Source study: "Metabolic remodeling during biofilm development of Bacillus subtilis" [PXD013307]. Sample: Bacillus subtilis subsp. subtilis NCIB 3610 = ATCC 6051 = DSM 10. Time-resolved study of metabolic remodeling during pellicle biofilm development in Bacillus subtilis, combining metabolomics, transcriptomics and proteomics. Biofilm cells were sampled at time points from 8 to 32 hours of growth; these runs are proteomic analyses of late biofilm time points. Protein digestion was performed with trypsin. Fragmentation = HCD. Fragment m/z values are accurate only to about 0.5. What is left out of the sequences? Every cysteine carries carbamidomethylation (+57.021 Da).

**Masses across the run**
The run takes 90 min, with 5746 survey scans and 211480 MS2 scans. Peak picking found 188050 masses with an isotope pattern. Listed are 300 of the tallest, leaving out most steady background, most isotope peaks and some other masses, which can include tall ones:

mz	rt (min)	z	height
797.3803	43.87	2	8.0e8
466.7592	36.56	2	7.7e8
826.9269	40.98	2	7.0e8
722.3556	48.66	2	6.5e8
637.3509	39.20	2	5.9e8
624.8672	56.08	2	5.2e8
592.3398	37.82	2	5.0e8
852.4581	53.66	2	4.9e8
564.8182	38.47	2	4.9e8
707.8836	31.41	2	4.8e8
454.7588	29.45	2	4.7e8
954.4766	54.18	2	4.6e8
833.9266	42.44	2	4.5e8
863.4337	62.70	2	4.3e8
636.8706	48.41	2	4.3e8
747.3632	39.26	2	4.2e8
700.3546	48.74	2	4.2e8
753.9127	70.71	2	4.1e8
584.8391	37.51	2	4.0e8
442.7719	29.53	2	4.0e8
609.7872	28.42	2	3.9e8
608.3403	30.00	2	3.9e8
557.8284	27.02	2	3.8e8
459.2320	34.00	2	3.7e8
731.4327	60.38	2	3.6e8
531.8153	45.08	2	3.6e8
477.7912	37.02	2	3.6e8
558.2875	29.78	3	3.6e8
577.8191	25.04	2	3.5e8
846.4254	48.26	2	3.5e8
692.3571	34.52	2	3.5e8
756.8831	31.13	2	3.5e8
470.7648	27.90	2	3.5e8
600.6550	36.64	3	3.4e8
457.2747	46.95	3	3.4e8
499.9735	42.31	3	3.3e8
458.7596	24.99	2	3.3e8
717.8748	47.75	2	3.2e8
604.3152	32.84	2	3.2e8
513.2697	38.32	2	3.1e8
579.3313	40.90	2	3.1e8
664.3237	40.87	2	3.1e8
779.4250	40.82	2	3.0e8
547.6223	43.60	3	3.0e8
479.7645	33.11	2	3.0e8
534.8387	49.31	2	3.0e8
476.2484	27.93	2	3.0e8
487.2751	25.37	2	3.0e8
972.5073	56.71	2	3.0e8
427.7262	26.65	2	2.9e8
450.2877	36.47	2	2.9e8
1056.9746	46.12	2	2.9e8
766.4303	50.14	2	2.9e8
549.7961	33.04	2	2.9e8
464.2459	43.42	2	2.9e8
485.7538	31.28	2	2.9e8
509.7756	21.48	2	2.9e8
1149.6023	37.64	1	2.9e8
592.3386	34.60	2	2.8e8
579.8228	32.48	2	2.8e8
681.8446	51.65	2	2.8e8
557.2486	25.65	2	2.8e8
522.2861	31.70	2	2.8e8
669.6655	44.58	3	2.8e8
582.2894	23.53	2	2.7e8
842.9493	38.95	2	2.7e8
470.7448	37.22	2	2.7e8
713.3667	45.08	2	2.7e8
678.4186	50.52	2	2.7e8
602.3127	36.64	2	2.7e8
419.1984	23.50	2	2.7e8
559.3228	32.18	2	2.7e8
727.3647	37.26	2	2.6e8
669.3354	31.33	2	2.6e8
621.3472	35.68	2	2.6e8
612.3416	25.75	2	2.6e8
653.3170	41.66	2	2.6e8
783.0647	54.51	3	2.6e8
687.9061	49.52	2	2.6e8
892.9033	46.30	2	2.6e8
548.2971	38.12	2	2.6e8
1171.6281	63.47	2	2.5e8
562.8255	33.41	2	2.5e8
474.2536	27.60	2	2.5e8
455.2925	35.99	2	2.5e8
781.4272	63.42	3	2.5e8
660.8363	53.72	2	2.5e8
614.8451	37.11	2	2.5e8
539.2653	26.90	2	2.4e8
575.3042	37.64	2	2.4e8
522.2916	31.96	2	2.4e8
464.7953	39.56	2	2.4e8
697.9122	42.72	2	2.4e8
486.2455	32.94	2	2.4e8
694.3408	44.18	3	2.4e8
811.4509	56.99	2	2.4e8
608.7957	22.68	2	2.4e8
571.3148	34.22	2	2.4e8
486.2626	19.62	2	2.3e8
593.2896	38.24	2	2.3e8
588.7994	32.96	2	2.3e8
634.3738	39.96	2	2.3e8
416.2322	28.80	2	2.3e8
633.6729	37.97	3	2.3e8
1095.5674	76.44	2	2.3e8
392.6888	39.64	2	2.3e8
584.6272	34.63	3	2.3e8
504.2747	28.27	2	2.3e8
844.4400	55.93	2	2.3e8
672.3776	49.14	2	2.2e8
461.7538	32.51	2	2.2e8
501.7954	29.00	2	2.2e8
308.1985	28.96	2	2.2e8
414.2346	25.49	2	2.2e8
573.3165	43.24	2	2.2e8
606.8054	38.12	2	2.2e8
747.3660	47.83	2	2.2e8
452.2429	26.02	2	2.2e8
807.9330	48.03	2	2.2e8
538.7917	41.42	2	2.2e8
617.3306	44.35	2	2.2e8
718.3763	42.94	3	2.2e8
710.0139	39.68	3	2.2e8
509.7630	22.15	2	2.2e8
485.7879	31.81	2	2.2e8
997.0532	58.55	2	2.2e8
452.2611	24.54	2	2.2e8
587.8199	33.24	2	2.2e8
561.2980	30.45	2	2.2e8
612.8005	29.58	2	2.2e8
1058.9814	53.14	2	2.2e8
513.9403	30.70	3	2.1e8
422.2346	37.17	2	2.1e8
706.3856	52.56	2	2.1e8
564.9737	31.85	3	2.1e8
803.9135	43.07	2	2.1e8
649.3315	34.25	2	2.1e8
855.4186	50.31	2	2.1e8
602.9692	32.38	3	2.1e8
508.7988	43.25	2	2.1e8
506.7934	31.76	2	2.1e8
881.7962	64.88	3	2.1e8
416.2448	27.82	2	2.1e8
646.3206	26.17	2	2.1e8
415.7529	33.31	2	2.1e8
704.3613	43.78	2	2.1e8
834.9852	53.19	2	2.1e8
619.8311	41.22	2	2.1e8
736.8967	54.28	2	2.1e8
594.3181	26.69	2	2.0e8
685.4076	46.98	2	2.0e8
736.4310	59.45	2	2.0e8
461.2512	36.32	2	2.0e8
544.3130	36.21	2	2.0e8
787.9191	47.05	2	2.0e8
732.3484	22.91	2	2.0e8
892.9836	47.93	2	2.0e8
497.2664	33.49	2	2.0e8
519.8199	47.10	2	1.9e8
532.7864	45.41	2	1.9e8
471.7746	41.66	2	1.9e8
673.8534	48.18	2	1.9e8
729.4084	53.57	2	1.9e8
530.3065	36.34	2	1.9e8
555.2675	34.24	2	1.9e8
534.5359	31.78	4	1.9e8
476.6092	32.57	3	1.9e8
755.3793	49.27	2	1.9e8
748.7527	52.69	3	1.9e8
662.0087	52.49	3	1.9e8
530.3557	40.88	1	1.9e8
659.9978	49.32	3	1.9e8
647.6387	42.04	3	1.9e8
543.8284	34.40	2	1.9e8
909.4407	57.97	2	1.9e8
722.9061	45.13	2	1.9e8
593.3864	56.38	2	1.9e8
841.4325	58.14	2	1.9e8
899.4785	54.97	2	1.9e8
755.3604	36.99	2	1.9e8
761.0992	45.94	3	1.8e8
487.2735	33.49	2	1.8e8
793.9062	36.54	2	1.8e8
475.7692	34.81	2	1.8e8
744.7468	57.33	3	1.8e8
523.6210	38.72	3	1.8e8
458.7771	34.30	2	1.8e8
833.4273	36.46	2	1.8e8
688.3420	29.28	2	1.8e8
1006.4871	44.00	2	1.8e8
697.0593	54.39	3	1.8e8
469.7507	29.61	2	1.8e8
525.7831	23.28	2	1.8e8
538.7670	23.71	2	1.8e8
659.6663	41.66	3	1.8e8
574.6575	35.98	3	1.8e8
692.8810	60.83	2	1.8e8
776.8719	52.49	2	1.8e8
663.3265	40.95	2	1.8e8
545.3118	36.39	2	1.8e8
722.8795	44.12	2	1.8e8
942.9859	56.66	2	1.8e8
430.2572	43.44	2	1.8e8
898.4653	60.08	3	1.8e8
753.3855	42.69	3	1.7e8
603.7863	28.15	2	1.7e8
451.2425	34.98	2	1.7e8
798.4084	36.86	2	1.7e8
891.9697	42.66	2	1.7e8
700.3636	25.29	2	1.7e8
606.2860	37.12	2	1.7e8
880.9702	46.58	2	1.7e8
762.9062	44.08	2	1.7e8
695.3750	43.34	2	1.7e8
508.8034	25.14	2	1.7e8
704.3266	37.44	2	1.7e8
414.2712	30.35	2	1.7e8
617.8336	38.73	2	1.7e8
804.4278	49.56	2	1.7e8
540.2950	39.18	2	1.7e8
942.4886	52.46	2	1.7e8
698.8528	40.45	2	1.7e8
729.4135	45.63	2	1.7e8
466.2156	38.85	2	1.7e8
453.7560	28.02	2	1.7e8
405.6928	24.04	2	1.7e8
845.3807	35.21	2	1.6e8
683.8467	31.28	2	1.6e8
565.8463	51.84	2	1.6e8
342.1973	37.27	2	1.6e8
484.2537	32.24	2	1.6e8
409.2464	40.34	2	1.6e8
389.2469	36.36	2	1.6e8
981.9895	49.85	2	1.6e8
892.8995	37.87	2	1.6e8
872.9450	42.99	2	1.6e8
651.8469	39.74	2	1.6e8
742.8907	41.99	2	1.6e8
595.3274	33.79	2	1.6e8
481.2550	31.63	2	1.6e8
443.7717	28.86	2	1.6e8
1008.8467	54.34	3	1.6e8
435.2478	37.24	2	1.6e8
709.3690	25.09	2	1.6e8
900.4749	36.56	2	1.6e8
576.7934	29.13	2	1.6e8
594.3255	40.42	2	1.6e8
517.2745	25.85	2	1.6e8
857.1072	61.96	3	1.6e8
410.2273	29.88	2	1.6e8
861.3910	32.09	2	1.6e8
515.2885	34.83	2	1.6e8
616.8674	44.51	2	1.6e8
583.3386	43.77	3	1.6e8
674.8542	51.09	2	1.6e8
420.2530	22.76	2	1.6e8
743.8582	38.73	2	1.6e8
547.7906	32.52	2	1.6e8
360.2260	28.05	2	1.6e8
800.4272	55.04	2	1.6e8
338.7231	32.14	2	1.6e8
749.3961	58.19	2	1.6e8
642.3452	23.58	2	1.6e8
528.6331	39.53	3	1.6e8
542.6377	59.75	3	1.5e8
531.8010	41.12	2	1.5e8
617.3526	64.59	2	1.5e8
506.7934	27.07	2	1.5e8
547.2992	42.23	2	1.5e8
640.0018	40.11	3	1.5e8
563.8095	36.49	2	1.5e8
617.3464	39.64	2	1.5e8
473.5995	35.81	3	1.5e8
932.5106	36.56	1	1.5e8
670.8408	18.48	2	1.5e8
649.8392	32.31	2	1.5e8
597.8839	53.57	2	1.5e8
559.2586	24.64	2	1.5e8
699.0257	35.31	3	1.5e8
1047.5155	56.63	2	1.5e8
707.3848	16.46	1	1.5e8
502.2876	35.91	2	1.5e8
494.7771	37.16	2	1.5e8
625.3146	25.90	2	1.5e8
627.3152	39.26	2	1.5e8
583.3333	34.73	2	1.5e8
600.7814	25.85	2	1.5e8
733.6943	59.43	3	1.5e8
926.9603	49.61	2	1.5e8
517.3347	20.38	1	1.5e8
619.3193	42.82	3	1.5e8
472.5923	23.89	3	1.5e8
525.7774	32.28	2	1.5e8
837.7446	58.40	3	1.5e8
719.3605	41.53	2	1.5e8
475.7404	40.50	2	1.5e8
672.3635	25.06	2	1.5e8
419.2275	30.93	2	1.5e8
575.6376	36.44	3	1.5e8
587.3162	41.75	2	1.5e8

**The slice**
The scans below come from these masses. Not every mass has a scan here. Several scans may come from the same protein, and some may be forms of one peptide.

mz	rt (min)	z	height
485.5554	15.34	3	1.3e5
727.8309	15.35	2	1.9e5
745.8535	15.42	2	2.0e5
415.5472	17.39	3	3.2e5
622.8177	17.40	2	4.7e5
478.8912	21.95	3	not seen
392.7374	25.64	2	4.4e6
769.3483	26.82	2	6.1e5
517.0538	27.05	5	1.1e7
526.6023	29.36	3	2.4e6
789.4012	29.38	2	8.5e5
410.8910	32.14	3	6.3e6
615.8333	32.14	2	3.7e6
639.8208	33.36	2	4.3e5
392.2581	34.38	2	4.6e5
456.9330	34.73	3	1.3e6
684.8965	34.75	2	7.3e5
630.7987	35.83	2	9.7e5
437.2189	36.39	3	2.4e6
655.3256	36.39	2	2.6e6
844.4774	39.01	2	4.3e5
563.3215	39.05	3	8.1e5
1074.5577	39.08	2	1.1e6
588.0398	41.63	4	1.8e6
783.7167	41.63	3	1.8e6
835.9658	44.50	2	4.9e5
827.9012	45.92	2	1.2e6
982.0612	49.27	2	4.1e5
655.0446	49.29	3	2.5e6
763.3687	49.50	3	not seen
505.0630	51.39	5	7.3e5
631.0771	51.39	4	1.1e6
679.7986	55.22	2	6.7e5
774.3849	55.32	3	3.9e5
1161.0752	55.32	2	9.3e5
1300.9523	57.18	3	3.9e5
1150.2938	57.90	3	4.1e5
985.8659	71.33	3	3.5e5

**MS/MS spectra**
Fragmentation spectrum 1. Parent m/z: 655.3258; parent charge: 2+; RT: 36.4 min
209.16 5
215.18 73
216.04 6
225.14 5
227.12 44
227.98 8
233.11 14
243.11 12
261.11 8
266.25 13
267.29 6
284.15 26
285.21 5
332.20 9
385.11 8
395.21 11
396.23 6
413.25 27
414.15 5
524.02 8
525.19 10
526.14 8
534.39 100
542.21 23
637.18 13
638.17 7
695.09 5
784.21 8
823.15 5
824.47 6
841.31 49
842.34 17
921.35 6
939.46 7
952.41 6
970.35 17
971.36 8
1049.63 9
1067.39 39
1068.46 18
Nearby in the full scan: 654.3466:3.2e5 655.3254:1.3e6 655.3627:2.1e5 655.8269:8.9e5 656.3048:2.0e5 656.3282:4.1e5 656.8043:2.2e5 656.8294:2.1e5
First choice: ELPEWIEEHK (confident)
From: tRNA uridine(34) hydroxylase (trhO, O31457)
Fragment ions: 215.18 (a2+) | 225.14 (b2-H2O+) | 243.11 (b2+) | 266.25 (y2-H2O+) | 284.15 (y2+) | 395.21 (y3-H2O+) | 413.25 (y3+) | 414.15 (y3+ isotope) | 525.19 (y4-NH3+ or y8-H2O++) | 534.39 (y8++) | 542.21 (y4+) | 637.18 (b5-H2O+ or y5-H2O+) | 824.47 (y6-NH3+) | 841.31 (y6+) | 842.34 (y6+ isotope) | 952.41 (y7-H2O+) | 970.35 (y7+) | 971.36 (y7+ isotope) | 1067.39 (y8+) | 1068.46 (y8+ isotope)

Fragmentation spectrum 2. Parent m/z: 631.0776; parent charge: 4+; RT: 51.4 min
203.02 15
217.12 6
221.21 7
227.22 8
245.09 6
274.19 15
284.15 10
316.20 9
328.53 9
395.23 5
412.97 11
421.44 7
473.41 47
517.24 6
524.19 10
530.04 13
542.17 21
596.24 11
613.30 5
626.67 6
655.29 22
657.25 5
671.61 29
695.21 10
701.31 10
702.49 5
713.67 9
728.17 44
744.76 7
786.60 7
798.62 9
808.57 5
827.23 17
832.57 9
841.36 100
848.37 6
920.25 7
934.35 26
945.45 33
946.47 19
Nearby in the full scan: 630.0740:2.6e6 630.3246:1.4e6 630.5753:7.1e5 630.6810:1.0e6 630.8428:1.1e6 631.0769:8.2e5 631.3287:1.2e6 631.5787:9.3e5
Relative to scan 1, the neutral mass is about 1211.64 Da heavier. The peaks in common include scan 1's y2+, y4+ and y6+.
First choice: GAVRPDIEAFRELPEWIEEHK (confident)
From: tRNA uridine(34) hydroxylase (trhO, O31457)
Fragment ions: 284.15 (y2+) | 395.23 (y3-H2O+) | 421.44 (y6++) | 524.19 (y4-H2O+) | 542.17 (y4+) | 596.24 (b6+) | 626.67 (p-H2O++++) | 655.29 (y5+) | 671.61 (b12++) | 713.67 (y17+++) | 728.17 (b13++) | 798.62 (y19+++ or y12-NH3++) | 841.36 (y6+) | 934.35 (b16++)

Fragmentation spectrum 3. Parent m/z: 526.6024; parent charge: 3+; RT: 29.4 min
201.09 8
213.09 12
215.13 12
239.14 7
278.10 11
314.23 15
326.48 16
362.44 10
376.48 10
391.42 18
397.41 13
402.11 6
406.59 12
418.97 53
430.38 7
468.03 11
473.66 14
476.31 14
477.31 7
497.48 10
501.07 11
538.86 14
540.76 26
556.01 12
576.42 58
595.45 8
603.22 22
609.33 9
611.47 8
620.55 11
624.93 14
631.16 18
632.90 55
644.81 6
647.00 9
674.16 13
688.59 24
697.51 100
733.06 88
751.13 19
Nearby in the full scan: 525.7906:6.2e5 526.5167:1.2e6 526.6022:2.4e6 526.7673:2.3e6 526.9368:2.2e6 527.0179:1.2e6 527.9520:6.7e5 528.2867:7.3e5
First choice: LAEIAEDYEVNRR (confident)
From: 5-oxoprolinase subunit B (pxpB, P60495)
Fragment ions: 418.97 (y6++) | 476.31 (y7++) | 540.76 (y8++) | 576.42 (y9++) | 609.33 (b6-H2O+) | 632.90 (y10++) | 697.51 (y11++) | 733.06 (y12++)

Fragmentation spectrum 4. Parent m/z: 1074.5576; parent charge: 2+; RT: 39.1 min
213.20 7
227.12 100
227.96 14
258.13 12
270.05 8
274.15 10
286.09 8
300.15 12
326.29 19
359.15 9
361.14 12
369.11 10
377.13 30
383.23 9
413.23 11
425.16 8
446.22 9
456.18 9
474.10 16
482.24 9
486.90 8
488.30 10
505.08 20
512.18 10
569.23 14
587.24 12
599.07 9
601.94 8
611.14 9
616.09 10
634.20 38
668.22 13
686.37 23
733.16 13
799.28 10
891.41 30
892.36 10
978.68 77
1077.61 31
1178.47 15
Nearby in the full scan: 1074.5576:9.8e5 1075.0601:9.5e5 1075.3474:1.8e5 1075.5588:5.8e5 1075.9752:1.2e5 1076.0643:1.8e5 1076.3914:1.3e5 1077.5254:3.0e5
First choice: ILVSSEGINGTVSGTVEQTEK (confident)
From: tRNA uridine(34) hydroxylase (trhO, O31457)
Fragment ions: 227.12 (b2+) | 258.13 (y2-H2O+) | 326.29 (b3+) | 359.15 (y3-H2O+) | 377.13 (y3+) | 413.23 (b4+) | 482.24 (b5-H2O+) | 505.08 (y4+) | 611.14 (b6-H2O+) | 634.20 (y5+) | 668.22 (b7-H2O+) | 686.37 (b7+) | 733.16 (y6+) | 799.28 (b8+) | 891.41 (y8+) | 892.36 (y8+ isotope) | 978.68 (y9+) | 1077.61 (y10+) | 1178.47 (y11+)

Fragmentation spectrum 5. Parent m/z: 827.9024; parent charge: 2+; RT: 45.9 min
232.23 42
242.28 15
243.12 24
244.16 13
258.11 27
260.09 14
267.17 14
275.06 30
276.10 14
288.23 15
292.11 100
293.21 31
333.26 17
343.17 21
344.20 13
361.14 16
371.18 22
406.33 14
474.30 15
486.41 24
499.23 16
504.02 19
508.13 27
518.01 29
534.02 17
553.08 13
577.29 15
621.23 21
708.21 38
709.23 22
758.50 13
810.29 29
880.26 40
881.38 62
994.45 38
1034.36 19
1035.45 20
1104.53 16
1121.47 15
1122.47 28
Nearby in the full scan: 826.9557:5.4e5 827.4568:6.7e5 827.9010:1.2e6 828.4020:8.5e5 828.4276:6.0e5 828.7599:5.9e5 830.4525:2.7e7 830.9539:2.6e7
First choice: YQIEQLGDSAMMIR (probable)
From: 5-oxoprolinase subunit B (pxpB, P60495)
Fragment ions: 275.06 (b2-NH3+) | 288.23 (y2+) | 292.11 (b2+) | 534.02 (b4+) | 621.23 (y5+) | 708.21 (y6+) | 709.23 (y6+ isotope) | 880.26 (y8+) | 1034.36 (b9+) | 1121.47 (y10+)

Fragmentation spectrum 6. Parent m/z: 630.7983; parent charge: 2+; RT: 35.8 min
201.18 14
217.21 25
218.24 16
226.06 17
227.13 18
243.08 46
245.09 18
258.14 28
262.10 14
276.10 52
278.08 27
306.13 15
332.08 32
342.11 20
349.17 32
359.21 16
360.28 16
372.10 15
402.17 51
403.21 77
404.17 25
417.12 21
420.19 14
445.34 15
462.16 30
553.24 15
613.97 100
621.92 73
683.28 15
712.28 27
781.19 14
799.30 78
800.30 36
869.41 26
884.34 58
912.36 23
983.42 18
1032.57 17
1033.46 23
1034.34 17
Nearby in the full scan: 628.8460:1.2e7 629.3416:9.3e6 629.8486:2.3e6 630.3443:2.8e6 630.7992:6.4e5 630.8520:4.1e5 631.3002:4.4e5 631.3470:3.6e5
First choice: QGYISSYWEK (confident)
From: Putative DNA-binding protein YwzG (ywzG, C0H3S6)
Fragment ions: 258.14 (y2-H2O+) | 276.10 (y2+) | 332.08 (b3-NH3+) | 349.17 (b3+) | 462.16 (y3+ or b4+) | 621.92 (p-H2O++) | 712.28 (y5+) | 799.30 (y6+) | 800.30 (y6+ isotope) | 912.36 (y7+)

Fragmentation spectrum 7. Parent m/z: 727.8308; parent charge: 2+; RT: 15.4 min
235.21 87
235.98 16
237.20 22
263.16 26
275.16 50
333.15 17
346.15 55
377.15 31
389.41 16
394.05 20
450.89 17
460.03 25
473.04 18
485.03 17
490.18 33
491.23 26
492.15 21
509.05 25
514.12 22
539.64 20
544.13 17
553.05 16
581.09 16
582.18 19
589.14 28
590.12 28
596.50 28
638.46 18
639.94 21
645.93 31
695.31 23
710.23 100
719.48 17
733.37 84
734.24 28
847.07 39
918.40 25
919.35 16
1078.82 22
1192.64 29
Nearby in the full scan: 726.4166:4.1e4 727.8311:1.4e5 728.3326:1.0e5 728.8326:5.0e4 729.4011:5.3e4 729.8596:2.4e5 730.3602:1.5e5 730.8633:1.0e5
First choice: YVNCANPSCNKK (confident)
From: tRNA uridine(34) hydroxylase (trhO, O31457)
Fragment ions: 235.21 (a2+) | 263.16 (b2+) | 275.16 (y2+) | 377.15 (b3+) | 450.89 (y8-H2O++) | 539.64 (y9++) | 733.37 (y6+) | 734.24 (y6+ isotope) | 918.40 (y8+) | 919.35 (y8+ isotope) | 1192.64 (y10+)

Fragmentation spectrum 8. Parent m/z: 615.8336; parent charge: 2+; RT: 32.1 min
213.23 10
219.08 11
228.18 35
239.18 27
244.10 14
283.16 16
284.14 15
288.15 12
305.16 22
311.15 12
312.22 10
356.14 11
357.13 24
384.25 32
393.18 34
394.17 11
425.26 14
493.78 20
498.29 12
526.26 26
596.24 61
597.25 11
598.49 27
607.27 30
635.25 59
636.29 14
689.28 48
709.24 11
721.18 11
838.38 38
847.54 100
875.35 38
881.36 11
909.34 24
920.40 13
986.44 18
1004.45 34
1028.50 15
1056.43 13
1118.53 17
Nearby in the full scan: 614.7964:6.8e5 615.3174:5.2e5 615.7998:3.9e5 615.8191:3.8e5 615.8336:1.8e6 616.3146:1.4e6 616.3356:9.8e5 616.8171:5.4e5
First choice: GAVRPDIEAFR (confident)
From: tRNA uridine(34) hydroxylase (trhO, O31457)
Fragment ions: 228.18 (b3+) | 305.16 (y2-NH3+) | 356.14 (a4+) | 384.25 (b4+) | 393.18 (y3+) | 394.17 (y3+ isotope) | 596.24 (b6+) | 597.25 (b6+ isotope) | 635.25 (y5+) | 636.29 (y5+ isotope) | 709.24 (b7+) | 838.38 (b8+) | 847.54 (y7+) | 909.34 (b9+) | 986.44 (y8-NH3+) | 1028.50 (a10+) | 1056.43 (b10+)

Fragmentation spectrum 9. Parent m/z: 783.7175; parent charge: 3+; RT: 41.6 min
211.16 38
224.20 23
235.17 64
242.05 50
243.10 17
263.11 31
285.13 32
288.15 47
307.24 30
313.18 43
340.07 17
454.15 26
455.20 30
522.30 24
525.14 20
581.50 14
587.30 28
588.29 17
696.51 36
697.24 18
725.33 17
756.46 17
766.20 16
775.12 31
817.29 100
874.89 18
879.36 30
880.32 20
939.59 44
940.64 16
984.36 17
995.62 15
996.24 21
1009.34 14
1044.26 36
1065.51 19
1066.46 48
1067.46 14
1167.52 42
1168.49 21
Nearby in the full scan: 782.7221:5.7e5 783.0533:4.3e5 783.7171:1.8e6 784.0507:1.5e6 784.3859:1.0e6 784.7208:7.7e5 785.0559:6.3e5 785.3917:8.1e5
First choice: YVPIEDPEAFREQHLAFCK (probable)
From: tRNA uridine(34) hydroxylase (trhO, O31457)
Fragment ions: 235.17 (a2+) | 263.11 (b2+) | 307.24 (y2+) | 454.15 (y3+) | 455.20 (b4-H2O+) | 525.14 (y4+) | 581.50 (b10++) | 696.51 (y17+++) | 775.12 (y6+) | 817.29 (y13++) | 874.89 (y14++) | 995.62 (y16++) | 1044.26 (y17++)

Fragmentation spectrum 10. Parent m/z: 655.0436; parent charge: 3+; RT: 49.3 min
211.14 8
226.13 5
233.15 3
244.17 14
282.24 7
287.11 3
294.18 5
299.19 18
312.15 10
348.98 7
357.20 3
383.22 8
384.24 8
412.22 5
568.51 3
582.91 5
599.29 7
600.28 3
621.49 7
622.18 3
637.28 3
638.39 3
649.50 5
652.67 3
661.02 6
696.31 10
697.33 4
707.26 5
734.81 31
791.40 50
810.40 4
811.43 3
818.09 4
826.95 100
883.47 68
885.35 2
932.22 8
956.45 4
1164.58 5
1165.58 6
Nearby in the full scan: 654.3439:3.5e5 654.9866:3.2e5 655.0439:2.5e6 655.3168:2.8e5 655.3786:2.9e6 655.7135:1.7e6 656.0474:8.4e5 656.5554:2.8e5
First choice: TPLALFRPQENPPTLLR (confident)
From: 5-oxoprolinase subunit B (pxpB, P60495)
Fragment ions: 294.18 (b3-H2O+) | 312.15 (b3+) | 582.91 (y10++) | 599.29 (y5+) | 600.28 (y5+ isotope) | 661.02 (y11++) | 696.31 (y6+) | 697.33 (y6+ isotope) | 734.81 (y12++) | 791.40 (y13++) | 810.40 (y7+) | 826.95 (y14++) | 883.47 (y15++) | 1164.58 (y10+)

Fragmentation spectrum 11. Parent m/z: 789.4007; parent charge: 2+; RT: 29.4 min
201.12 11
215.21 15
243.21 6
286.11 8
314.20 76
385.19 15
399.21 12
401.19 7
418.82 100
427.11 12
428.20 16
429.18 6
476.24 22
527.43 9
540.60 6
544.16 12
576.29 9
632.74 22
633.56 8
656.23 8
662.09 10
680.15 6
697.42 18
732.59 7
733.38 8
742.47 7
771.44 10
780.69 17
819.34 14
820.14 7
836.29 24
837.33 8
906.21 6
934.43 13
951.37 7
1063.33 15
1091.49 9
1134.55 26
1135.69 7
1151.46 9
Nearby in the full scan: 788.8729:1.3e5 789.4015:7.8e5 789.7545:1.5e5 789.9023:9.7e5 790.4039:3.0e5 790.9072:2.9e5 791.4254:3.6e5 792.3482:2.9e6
Same neutral mass as scan 3, at another charge and at about the same time. Shared peaks include scan 3's y6++, y7++, y8++, y9++, y10++, y11++ and y12++.
First choice: LAEIAEDYEVNRR (confident)
From: 5-oxoprolinase subunit B (pxpB, P60495)
Fragment ions: 286.11 (a3+) | 314.20 (b3+) | 399.21 (a4+) | 418.82 (y6++) | 427.11 (b4+) | 428.20 (y3-NH3+) | 429.18 (y3-NH3+ isotope) | 476.24 (y7++) | 540.60 (y8++) | 544.16 (y4+) | 576.29 (y9++) | 632.74 (y10++) | 656.23 (y5-NH3+) | 697.42 (y11++) | 732.59 (y12++) | 819.34 (y6-NH3+) | 820.14 (y6-NH3+ isotope) | 836.29 (y6+) | 837.33 (y6+ isotope) | 951.37 (y7+) | 1063.33 (y8-NH3+) | 1151.46 (y9+)

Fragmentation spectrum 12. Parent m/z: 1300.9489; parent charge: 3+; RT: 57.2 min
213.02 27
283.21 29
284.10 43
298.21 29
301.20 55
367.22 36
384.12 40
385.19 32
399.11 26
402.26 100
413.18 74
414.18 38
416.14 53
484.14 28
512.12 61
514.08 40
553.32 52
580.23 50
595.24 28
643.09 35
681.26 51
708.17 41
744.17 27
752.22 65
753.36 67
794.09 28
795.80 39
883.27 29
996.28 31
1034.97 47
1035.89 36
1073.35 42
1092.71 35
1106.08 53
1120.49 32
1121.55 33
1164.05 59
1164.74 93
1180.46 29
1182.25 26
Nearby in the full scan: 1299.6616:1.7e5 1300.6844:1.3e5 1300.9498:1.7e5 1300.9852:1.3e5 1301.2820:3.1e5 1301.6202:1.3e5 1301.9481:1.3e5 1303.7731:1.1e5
First choice: DGQTPVSEVMSTELVSGNPNMSLEDASQLMAQHQIR with an M+1 precursor (probable)
From: CBS domain-containing protein YhcV (yhcV, P54606)
Fragment ions: 283.21 (b3-H2O+) | 301.20 (b3+) | 384.12 (b4-H2O+) | 399.11 (y3-NH3+) | 402.26 (b4+) | 416.14 (y3+) | 553.32 (y4+) | 580.23 (b6-H2O+) | 681.26 (y5+) | 752.22 (y6+) | 883.27 (y7+) | 996.28 (y8+) | 1034.97 (y18++) | 1120.49 (y20++) | 1164.05 (y21++)

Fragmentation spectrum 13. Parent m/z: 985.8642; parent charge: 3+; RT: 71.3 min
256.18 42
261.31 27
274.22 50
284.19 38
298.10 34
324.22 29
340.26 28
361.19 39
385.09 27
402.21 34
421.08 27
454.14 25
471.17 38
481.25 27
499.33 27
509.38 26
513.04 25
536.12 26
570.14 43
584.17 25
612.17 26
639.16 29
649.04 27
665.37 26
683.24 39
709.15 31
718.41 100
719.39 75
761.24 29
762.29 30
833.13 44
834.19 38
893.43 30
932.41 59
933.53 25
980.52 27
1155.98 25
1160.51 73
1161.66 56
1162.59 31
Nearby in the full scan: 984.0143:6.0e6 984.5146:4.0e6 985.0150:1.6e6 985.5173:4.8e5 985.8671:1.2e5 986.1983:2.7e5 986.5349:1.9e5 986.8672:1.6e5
First choice: VIATGGLAPLIANESDCIDIVDPFLTLK (probable)
From: Type III pantothenate kinase (coaX, P37564)
Fragment ions: 256.18 (a3+) | 284.19 (b3+) | 361.19 (y3+) | 385.09 (b4+) | 481.25 (b6-H2O+) | 499.33 (b6+) | 584.17 (a7+) | 612.17 (b7+) | 665.37 (b8-H2O+) | 683.24 (b8+) | 718.41 (y6+) | 762.29 (b9-H2O+ or b16++) | 833.13 (y7+ or b17-H2O++) | 893.43 (b10+) | 932.41 (y8+) | 933.53 (y8+ isotope) | 1160.51 (y10+) | 1161.66 (y10+ isotope)

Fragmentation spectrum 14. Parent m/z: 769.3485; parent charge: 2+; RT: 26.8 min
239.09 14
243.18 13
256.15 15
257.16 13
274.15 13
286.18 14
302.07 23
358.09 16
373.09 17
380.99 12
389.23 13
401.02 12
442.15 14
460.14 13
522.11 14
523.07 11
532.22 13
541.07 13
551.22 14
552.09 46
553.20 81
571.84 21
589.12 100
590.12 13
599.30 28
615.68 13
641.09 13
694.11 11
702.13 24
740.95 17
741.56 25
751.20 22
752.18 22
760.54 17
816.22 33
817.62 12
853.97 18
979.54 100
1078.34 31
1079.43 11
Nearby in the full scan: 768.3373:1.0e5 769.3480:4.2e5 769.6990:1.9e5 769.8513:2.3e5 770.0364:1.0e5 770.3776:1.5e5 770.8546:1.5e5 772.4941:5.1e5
First choice: GTDGEVYNIGGGNER (confident)
From: dTDP-glucose 4,6-dehydratase (rfbB, P39630)
Fragment ions: 401.02 (y3-NH3+) | 460.14 (b5+) | 532.22 (y5+) | 541.07 (b6-H2O+) | 589.12 (y6+) | 590.12 (y6+ isotope) | 694.11 (a7+) | 702.13 (y7+) | 740.95 (y14++) | 816.22 (y8+) | 979.54 (y9+) | 1078.34 (y10+) | 1079.43 (y10+ isotope)

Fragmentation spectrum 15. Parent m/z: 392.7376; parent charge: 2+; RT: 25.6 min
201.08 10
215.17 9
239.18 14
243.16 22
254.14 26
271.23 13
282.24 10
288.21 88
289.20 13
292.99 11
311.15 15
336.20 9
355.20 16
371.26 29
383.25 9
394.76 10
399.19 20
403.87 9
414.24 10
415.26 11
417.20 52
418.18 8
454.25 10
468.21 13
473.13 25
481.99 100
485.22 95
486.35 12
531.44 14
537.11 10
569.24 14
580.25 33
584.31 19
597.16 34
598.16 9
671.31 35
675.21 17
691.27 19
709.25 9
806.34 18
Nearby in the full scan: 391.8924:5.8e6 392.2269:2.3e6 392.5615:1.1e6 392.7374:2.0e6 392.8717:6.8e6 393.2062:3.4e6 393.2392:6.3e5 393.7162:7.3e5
First choice: ISVPVNR (probable)
From: tRNA uridine(34) hydroxylase (trhO, O31457)
Fragment ions: 201.08 (b2+) | 243.16 (y4++) | 282.24 (b3-H2O+) | 336.20 (y6++) | 468.21 (y4-NH3+ or a5+) | 485.22 (y4+) | 486.35 (y4+ isotope) | 584.31 (y5+) | 671.31 (y6+)

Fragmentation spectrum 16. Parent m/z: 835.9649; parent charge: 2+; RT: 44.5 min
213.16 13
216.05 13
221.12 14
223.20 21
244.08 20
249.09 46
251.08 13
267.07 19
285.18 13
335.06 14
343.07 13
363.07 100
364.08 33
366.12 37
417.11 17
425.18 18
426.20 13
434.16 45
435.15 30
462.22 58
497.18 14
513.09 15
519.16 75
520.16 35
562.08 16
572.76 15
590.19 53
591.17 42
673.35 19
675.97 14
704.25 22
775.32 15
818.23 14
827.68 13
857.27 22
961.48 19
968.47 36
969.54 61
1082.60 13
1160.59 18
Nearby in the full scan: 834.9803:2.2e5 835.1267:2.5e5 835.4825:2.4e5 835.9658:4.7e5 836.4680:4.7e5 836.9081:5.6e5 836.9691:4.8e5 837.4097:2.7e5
First choice: (pyro)-QHNVGAIPVVEQGVLK (probable)
From: CBS domain-containing protein YhcV (yhcV, P54606)
Fragment ions: 221.12 (a2+) | 249.09 (b2+) | 335.06 (a3+) | 363.07 (b3+) | 364.08 (b3+ isotope) | 434.16 (a4+) | 462.22 (b4+) | 519.16 (b5+) | 520.16 (b5+ isotope) | 590.19 (b6+) | 673.35 (y6+) | 968.47 (y9+)

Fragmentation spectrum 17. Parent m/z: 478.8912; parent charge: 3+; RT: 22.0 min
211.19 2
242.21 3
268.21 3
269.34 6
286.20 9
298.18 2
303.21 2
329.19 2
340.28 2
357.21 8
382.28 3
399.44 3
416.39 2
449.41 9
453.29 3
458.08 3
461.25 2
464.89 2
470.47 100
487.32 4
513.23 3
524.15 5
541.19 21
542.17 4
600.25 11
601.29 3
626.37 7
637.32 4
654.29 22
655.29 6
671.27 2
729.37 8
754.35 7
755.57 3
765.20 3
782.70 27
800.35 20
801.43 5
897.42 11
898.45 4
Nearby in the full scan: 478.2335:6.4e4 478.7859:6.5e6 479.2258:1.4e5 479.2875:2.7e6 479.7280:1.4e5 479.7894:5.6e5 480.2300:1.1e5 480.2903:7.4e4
First choice: LTYASHPEEMEK (unlikely)
From: dTDP-glucose 4,6-dehydratase (rfbB, P39630), if the peptide is right
Fragment ions: 449.41 (b4+)

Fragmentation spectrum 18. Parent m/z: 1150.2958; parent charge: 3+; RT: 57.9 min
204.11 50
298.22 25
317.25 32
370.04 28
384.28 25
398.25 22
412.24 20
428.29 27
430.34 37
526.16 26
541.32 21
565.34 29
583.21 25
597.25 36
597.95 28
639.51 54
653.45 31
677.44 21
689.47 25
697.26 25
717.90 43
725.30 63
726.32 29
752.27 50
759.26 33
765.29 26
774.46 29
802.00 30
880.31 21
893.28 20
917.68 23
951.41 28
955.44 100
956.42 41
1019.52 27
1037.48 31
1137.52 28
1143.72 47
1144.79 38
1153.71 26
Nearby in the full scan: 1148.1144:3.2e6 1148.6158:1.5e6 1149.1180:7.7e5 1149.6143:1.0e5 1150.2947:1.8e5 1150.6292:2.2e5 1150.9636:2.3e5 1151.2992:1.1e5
First choice: SSPRPSIPAGSVGIAGLQTGVYPISTPGGWQLIGK (confident)
From: 5-oxoprolinase subunit B (pxpB, P60495)
Fragment ions: 204.11 (y2+) | 317.25 (y3+) | 428.29 (b4+) | 430.34 (y4+) | 541.32 (y5-NH3+) | 597.25 (b13++) | 677.44 (y13++) | 689.47 (b15++) | 717.90 (b16++) | 725.30 (b7+) | 726.32 (b7+ isotope) | 774.46 (b17++) | 893.28 (b9+) | 917.68 (b20++) | 951.41 (y18++) | 955.44 (y9+) | 956.42 (y9+ isotope) | 1019.52 (b11-H2O+) | 1037.48 (b11+) | 1143.72 (y11+) | 1144.79 (y11+ isotope) | 1153.71 (b24++)

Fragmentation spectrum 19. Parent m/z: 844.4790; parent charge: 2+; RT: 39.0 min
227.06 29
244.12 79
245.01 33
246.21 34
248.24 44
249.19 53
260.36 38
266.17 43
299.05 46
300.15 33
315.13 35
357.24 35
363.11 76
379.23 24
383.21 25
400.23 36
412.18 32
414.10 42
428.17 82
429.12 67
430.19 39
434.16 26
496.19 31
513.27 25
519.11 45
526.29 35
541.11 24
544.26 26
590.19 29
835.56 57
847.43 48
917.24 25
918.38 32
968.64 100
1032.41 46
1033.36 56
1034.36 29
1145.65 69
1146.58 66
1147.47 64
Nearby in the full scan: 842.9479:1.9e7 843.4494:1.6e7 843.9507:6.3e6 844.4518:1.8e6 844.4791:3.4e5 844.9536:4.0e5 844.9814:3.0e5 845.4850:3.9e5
First choice: QHNVGAIPVVEQGVLK (probable)
From: CBS domain-containing protein YhcV (yhcV, P54606)
Fragment ions: 248.24 (b2-H2O+) | 249.19 (b2-NH3+) | 260.36 (y2+) | 266.17 (b2+) | 363.11 (b3-NH3+) | 526.29 (y5-H2O+) | 544.26 (y5+) | 590.19 (b6-NH3+) | 835.56 (p-H2O++) | 968.64 (y9+)

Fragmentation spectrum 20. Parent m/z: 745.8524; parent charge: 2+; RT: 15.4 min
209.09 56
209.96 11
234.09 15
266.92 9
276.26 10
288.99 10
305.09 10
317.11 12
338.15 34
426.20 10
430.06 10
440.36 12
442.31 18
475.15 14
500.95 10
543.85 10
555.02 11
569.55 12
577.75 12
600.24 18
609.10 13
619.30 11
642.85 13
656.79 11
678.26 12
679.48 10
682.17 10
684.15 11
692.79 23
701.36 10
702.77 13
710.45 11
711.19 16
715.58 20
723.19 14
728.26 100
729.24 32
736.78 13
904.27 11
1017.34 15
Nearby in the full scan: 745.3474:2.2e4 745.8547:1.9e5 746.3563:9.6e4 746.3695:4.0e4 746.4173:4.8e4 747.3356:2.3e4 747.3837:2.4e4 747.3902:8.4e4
First choice: unidentified

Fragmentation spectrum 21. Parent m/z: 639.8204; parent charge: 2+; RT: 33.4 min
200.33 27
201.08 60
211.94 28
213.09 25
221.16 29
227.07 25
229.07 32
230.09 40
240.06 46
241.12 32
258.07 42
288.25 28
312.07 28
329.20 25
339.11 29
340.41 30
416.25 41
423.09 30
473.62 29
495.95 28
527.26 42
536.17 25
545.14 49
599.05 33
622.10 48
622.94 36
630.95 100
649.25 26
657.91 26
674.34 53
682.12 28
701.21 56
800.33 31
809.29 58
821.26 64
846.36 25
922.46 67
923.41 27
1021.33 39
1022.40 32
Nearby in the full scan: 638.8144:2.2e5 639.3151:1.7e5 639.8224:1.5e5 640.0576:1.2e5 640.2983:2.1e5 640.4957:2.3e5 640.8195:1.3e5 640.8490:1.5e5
First choice: QEVTFEEGIAR (confident)
From: dTDP-glucose 4,6-dehydratase (rfbB, P39630)
Fragment ions: 230.09 (a2+) | 240.06 (b2-H2O+) | 258.07 (b2+) | 329.20 (a3+) | 339.11 (b3-H2O+) | 416.25 (y4+) | 545.14 (y5+) | 630.95 (p-H2O++) | 674.34 (y6+) | 821.26 (y7+) | 846.36 (b7-NH3+) | 922.46 (y8+) | 923.41 (y8+ isotope) | 1021.33 (y9+) | 1022.40 (y9+ isotope)

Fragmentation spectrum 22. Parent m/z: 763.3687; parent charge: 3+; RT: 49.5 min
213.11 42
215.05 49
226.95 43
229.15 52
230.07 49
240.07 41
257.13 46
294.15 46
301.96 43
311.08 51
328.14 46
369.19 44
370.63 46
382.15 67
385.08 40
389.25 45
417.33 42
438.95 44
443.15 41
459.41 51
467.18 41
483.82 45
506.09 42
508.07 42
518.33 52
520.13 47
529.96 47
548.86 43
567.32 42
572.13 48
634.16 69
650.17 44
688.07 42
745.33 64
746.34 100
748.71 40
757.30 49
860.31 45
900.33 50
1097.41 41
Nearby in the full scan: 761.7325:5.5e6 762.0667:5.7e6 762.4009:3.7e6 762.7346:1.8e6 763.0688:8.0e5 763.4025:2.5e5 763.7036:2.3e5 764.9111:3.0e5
First choice: no reliable match

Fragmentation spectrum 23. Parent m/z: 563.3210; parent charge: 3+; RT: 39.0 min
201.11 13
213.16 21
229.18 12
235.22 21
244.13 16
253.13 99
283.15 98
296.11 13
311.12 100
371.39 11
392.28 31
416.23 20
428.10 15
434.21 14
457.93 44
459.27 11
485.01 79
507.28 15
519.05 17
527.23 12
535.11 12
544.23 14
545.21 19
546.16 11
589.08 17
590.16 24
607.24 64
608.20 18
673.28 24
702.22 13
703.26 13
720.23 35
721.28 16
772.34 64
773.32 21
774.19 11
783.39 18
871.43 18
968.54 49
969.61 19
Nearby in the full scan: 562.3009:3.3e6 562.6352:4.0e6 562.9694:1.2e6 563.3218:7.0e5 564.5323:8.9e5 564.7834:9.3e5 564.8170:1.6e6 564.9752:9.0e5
Relative to scan 16, this peptide measures about 17.03 Da heavier. Shared peaks include scan 16's y6+ and y9+. Shifted by that mass: that scan's b6+ to 607.24.
First choice: QHNVGAIPVVEQGVLK (probable)
From: CBS domain-containing protein YhcV (yhcV, P54606)
Fragment ions: 416.23 (y4+) | 485.01 (y9++) | 519.05 (b5-NH3+) | 527.23 (y5-NH3+) | 544.23 (y5+) | 590.16 (b6-NH3+) | 607.24 (b6+) | 608.20 (b6+ isotope) | 673.28 (y6+) | 702.22 (b7-H2O+) | 703.26 (b7-NH3+) | 720.23 (b7+) | 721.28 (b7+ isotope) | 772.34 (y7+) | 773.32 (y7+ isotope) | 871.43 (y8+) | 968.54 (y9+) | 969.61 (y9+ isotope)

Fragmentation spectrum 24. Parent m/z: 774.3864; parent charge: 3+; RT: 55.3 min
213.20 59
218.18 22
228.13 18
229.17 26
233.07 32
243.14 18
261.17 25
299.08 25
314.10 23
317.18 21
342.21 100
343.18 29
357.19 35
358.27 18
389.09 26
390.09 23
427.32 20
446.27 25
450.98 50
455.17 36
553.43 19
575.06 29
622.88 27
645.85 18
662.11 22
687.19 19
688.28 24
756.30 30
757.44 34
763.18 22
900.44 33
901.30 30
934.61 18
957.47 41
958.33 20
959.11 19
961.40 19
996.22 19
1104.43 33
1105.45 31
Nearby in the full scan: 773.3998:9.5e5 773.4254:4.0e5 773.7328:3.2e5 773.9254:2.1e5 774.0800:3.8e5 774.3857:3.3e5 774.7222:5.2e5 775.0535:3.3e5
First choice: IVEIPVCYGGEFGPDLEEVAK (confident)
From: 5-oxoprolinase subunit B (pxpB, P60495)
Fragment ions: 213.20 (b2+) | 218.18 (y2+) | 228.13 (b4++) | 299.08 (y3-H2O+) | 314.10 (a3+) | 317.18 (y3+) | 342.21 (b3+) | 427.32 (a4+) | 446.27 (y4+) | 450.98 (y8++) | 455.17 (b4+) | 575.06 (y5+) | 645.85 (y12++) | 688.28 (y6+) | 756.30 (y14++) | 900.44 (y8+) | 957.47 (y9+) | 958.33 (y9+ isotope) | 1104.43 (y10+ or y20++)

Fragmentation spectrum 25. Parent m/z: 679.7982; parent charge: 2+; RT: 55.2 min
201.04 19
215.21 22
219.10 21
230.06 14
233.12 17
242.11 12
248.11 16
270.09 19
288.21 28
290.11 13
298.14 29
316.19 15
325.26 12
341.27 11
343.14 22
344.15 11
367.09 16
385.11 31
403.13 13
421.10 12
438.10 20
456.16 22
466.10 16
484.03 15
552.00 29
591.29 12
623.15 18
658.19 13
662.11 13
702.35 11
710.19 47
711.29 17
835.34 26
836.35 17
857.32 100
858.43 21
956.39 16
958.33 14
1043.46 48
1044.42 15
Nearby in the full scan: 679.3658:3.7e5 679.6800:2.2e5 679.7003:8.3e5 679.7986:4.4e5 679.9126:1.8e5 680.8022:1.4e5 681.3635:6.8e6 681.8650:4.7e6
First choice: EWSVFSAMMDR (confident)
From: Putative DNA-binding protein YwzG (ywzG, C0H3S6)
Fragment ions: 288.21 (a2+) | 290.11 (y2+) | 298.14 (b2-H2O+) | 316.19 (b2+) | 385.11 (b3-H2O+) | 403.13 (b3+) | 421.10 (y3+) | 623.15 (y5+) | 710.19 (y6+) | 711.29 (y6+ isotope) | 857.32 (y7+) | 858.43 (y7+ isotope) | 956.39 (y8+) | 1043.46 (y9+) | 1044.42 (y9+ isotope)

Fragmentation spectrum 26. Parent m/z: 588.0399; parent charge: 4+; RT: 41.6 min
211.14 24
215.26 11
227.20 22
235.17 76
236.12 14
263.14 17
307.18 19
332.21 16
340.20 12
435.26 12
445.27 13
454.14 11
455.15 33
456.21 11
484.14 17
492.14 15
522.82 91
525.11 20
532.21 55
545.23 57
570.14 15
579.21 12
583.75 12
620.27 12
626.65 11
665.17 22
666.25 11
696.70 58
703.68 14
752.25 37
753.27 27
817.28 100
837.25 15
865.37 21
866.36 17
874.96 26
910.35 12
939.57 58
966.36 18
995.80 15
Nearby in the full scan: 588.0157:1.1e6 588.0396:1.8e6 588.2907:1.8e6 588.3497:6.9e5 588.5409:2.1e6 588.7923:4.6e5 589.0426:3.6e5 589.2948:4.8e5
The same neutral mass as scan 9, at another charge and at about the same time. Recurring here: that scan's b2+, y2+, y3+, y4+, y13++, y16++ and y17+++.
First choice: YVPIEDPEAFREQHLAFCK (confident)
From: tRNA uridine(34) hydroxylase (trhO, O31457)
Fragment ions: 235.17 (a2+) | 263.14 (b2+) | 307.18 (y2+) | 332.21 (a3+) | 445.27 (a4+) | 454.14 (y3+) | 525.11 (y4+) | 545.23 (y13+++) | 696.70 (y17+++) | 703.68 (y11++) | 817.28 (y13++) | 995.80 (y16++)

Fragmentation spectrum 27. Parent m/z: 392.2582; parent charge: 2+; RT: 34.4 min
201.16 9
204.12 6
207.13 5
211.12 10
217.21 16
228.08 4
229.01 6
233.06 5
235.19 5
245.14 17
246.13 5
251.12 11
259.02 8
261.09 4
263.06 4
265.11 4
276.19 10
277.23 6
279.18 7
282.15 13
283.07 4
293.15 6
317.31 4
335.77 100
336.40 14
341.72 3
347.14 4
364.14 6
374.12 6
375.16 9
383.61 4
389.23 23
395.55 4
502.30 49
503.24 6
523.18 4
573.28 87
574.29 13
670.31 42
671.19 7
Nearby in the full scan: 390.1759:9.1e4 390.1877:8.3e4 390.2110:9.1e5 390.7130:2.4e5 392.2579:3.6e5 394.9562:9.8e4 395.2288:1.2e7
First choice: LPAIITR (confident)
From: dTDP-glucose 4,6-dehydratase (rfbB, P39630)
Fragment ions: 211.12 (b2+) | 259.02 (y2-NH3+) | 276.19 (y2+) | 282.15 (b3+) | 335.77 (y6++) | 389.23 (y3+) | 502.30 (y4+) | 503.24 (y4+ isotope) | 573.28 (y5+) | 574.29 (y5+ isotope) | 670.31 (y6+) | 671.19 (y6+ isotope)

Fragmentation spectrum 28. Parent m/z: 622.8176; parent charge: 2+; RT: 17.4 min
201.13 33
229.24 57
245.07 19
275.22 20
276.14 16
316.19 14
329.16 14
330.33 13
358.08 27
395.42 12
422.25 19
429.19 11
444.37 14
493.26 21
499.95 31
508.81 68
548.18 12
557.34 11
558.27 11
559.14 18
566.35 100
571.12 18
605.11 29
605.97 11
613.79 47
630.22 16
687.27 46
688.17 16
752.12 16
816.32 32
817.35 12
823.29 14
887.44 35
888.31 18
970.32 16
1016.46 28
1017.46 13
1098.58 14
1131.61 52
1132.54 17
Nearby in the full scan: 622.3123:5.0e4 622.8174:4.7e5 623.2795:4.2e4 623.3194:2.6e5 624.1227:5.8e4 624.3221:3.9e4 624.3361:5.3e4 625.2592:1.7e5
First choice: IDEAEGHAFKK (confident)
From: tRNA uridine(34) hydroxylase (trhO, O31457)
Fragment ions: 201.13 (a2+) | 229.24 (b2+) | 275.22 (y2+) | 358.08 (b3+) | 422.25 (y3+) | 429.19 (b4+) | 444.37 (y8++) | 493.26 (y4+) | 499.95 (y9-H2O++) | 508.81 (y9++) | 557.34 (y10-H2O++) | 558.27 (b5+) | 566.35 (y10++) | 613.79 (p-H2O++) | 630.22 (y5+) | 687.27 (y6+) | 688.17 (y6+ isotope) | 752.12 (b7+) | 816.32 (y7+) | 817.35 (y7+ isotope) | 823.29 (b8+) | 887.44 (y8+) | 888.31 (y8+ isotope) | 970.32 (b9+) | 1016.46 (y9+) | 1017.46 (y9+ isotope) | 1098.58 (b10+) | 1131.61 (y10+) | 1132.54 (y10+ isotope)

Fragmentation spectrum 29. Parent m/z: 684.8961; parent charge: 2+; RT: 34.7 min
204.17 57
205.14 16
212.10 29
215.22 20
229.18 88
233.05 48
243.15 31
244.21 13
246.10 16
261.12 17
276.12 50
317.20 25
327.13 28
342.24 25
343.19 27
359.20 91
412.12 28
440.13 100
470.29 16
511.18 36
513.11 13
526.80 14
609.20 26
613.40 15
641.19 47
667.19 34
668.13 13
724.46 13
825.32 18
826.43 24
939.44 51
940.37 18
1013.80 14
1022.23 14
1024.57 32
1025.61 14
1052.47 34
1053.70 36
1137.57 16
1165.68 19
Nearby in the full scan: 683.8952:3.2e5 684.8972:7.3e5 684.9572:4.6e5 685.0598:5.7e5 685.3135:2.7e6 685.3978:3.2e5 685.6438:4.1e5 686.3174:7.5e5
First choice: IEITRPDNIIGK (confident)
From: Type III pantothenate kinase (coaX, P37564)
Fragment ions: 204.17 (y2+) | 215.22 (a2+) | 243.15 (b2+) | 317.20 (y3+) | 470.29 (b8++) | 526.80 (b9++) | 613.40 (b5+) | 825.32 (b7+) | 939.44 (b8+) | 940.37 (b8+ isotope) | 1052.47 (b9+) | 1165.68 (b10+)

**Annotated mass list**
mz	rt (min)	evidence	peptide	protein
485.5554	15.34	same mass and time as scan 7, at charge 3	YVNCANPSCNKK	trhO
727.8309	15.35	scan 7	YVNCANPSCNKK	trhO
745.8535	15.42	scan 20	unassigned	-
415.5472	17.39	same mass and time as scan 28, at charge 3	IDEAEGHAFKK	trhO
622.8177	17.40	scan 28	IDEAEGHAFKK	trhO
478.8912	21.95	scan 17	LTYASHPEEMEK (only a guess)	rfbB, if the peptide is right
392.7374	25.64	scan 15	ISVPVNR	trhO
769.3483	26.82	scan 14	GTDGEVYNIGGGNER	rfbB
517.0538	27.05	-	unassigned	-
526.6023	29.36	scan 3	LAEIAEDYEVNRR	pxpB
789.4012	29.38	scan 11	LAEIAEDYEVNRR	pxpB
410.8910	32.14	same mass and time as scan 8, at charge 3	GAVRPDIEAFR	trhO
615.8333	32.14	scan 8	GAVRPDIEAFR	trhO
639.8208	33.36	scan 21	QEVTFEEGIAR	rfbB
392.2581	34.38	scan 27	LPAIITR	rfbB
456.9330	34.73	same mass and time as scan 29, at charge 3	IEITRPDNIIGK	coaX
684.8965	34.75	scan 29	IEITRPDNIIGK	coaX
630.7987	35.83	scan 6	QGYISSYWEK	ywzG
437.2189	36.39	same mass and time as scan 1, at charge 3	ELPEWIEEHK	trhO
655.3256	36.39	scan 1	ELPEWIEEHK	trhO
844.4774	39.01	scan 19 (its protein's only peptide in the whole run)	QHNVGAIPVVEQGVLK	yhcV (rests on one peptide)
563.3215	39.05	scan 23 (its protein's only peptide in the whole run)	QHNVGAIPVVEQGVLK	yhcV (rests on one peptide)
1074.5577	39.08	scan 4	ILVSSEGINGTVSGTVEQTEK	trhO
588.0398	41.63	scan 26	YVPIEDPEAFREQHLAFCK	trhO
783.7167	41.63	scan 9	YVPIEDPEAFREQHLAFCK	trhO
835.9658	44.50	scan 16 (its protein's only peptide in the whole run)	(pyro)-QHNVGAIPVVEQGVLK	yhcV (rests on one peptide)
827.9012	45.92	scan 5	YQIEQLGDSAMMIR	pxpB
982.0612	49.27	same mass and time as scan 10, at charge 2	TPLALFRPQENPPTLLR	pxpB
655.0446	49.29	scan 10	TPLALFRPQENPPTLLR	pxpB
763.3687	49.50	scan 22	unassigned	-
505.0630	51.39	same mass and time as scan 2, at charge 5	GAVRPDIEAFRELPEWIEEHK	trhO
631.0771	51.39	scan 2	GAVRPDIEAFRELPEWIEEHK	trhO
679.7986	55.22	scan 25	EWSVFSAMMDR	ywzG
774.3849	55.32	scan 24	IVEIPVCYGGEFGPDLEEVAK	pxpB
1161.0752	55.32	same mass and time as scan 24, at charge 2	IVEIPVCYGGEFGPDLEEVAK	pxpB
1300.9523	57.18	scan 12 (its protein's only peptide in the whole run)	DGQTPVSEVMSTELVSGNPNMSLEDASQLMAQHQIR with an M+1 precursor	yhcV (rests on one peptide)
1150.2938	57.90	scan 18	SSPRPSIPAGSVGIAGLQTGVYPISTPGGWQLIGK	pxpB
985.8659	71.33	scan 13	VIATGGLAPLIANESDCIDIVDPFLTLK	coaX

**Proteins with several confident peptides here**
- Scans 1, 2, 4, 7, 8, 9, 15, 26 and 28: 8 peptides of tRNA uridine(34) hydroxylase (trhO, O31457). These scans cover residues 13-31, 39-59, 77-87, 147-167, 232-238 and 257-268 of its 322 residues.
- Scans 3, 5, 10, 11, 18 and 24: 5 peptides of 5-oxoprolinase subunit B (pxpB, P60495). These scans cover residues 5-18, 88-121 and 166-217 of its 240 residues.
- Scans 6 and 25: 2 peptides of Putative DNA-binding protein YwzG (ywzG, C0H3S6). These scans cover residues 58-67 and 93-103 of its 112 residues.
- Scans 12, 16, 19 and 23: 2 peptides of CBS domain-containing protein YhcV (yhcV, P54606). These scans cover residues 30-45 and 63-98 of its 140 residues.
- Scans 13 and 29: 2 peptides of Type III pantothenate kinase (coaX, P37564). These scans cover residues 171-182 and 217-244 of its 258 residues.
- Scans 14, 21 and 27: 3 peptides of dTDP-glucose 4,6-dehydratase (rfbB, P39630). These scans cover residues 171-177, 234-248 and 295-305 of its 315 residues. Scan 17 may belong here too.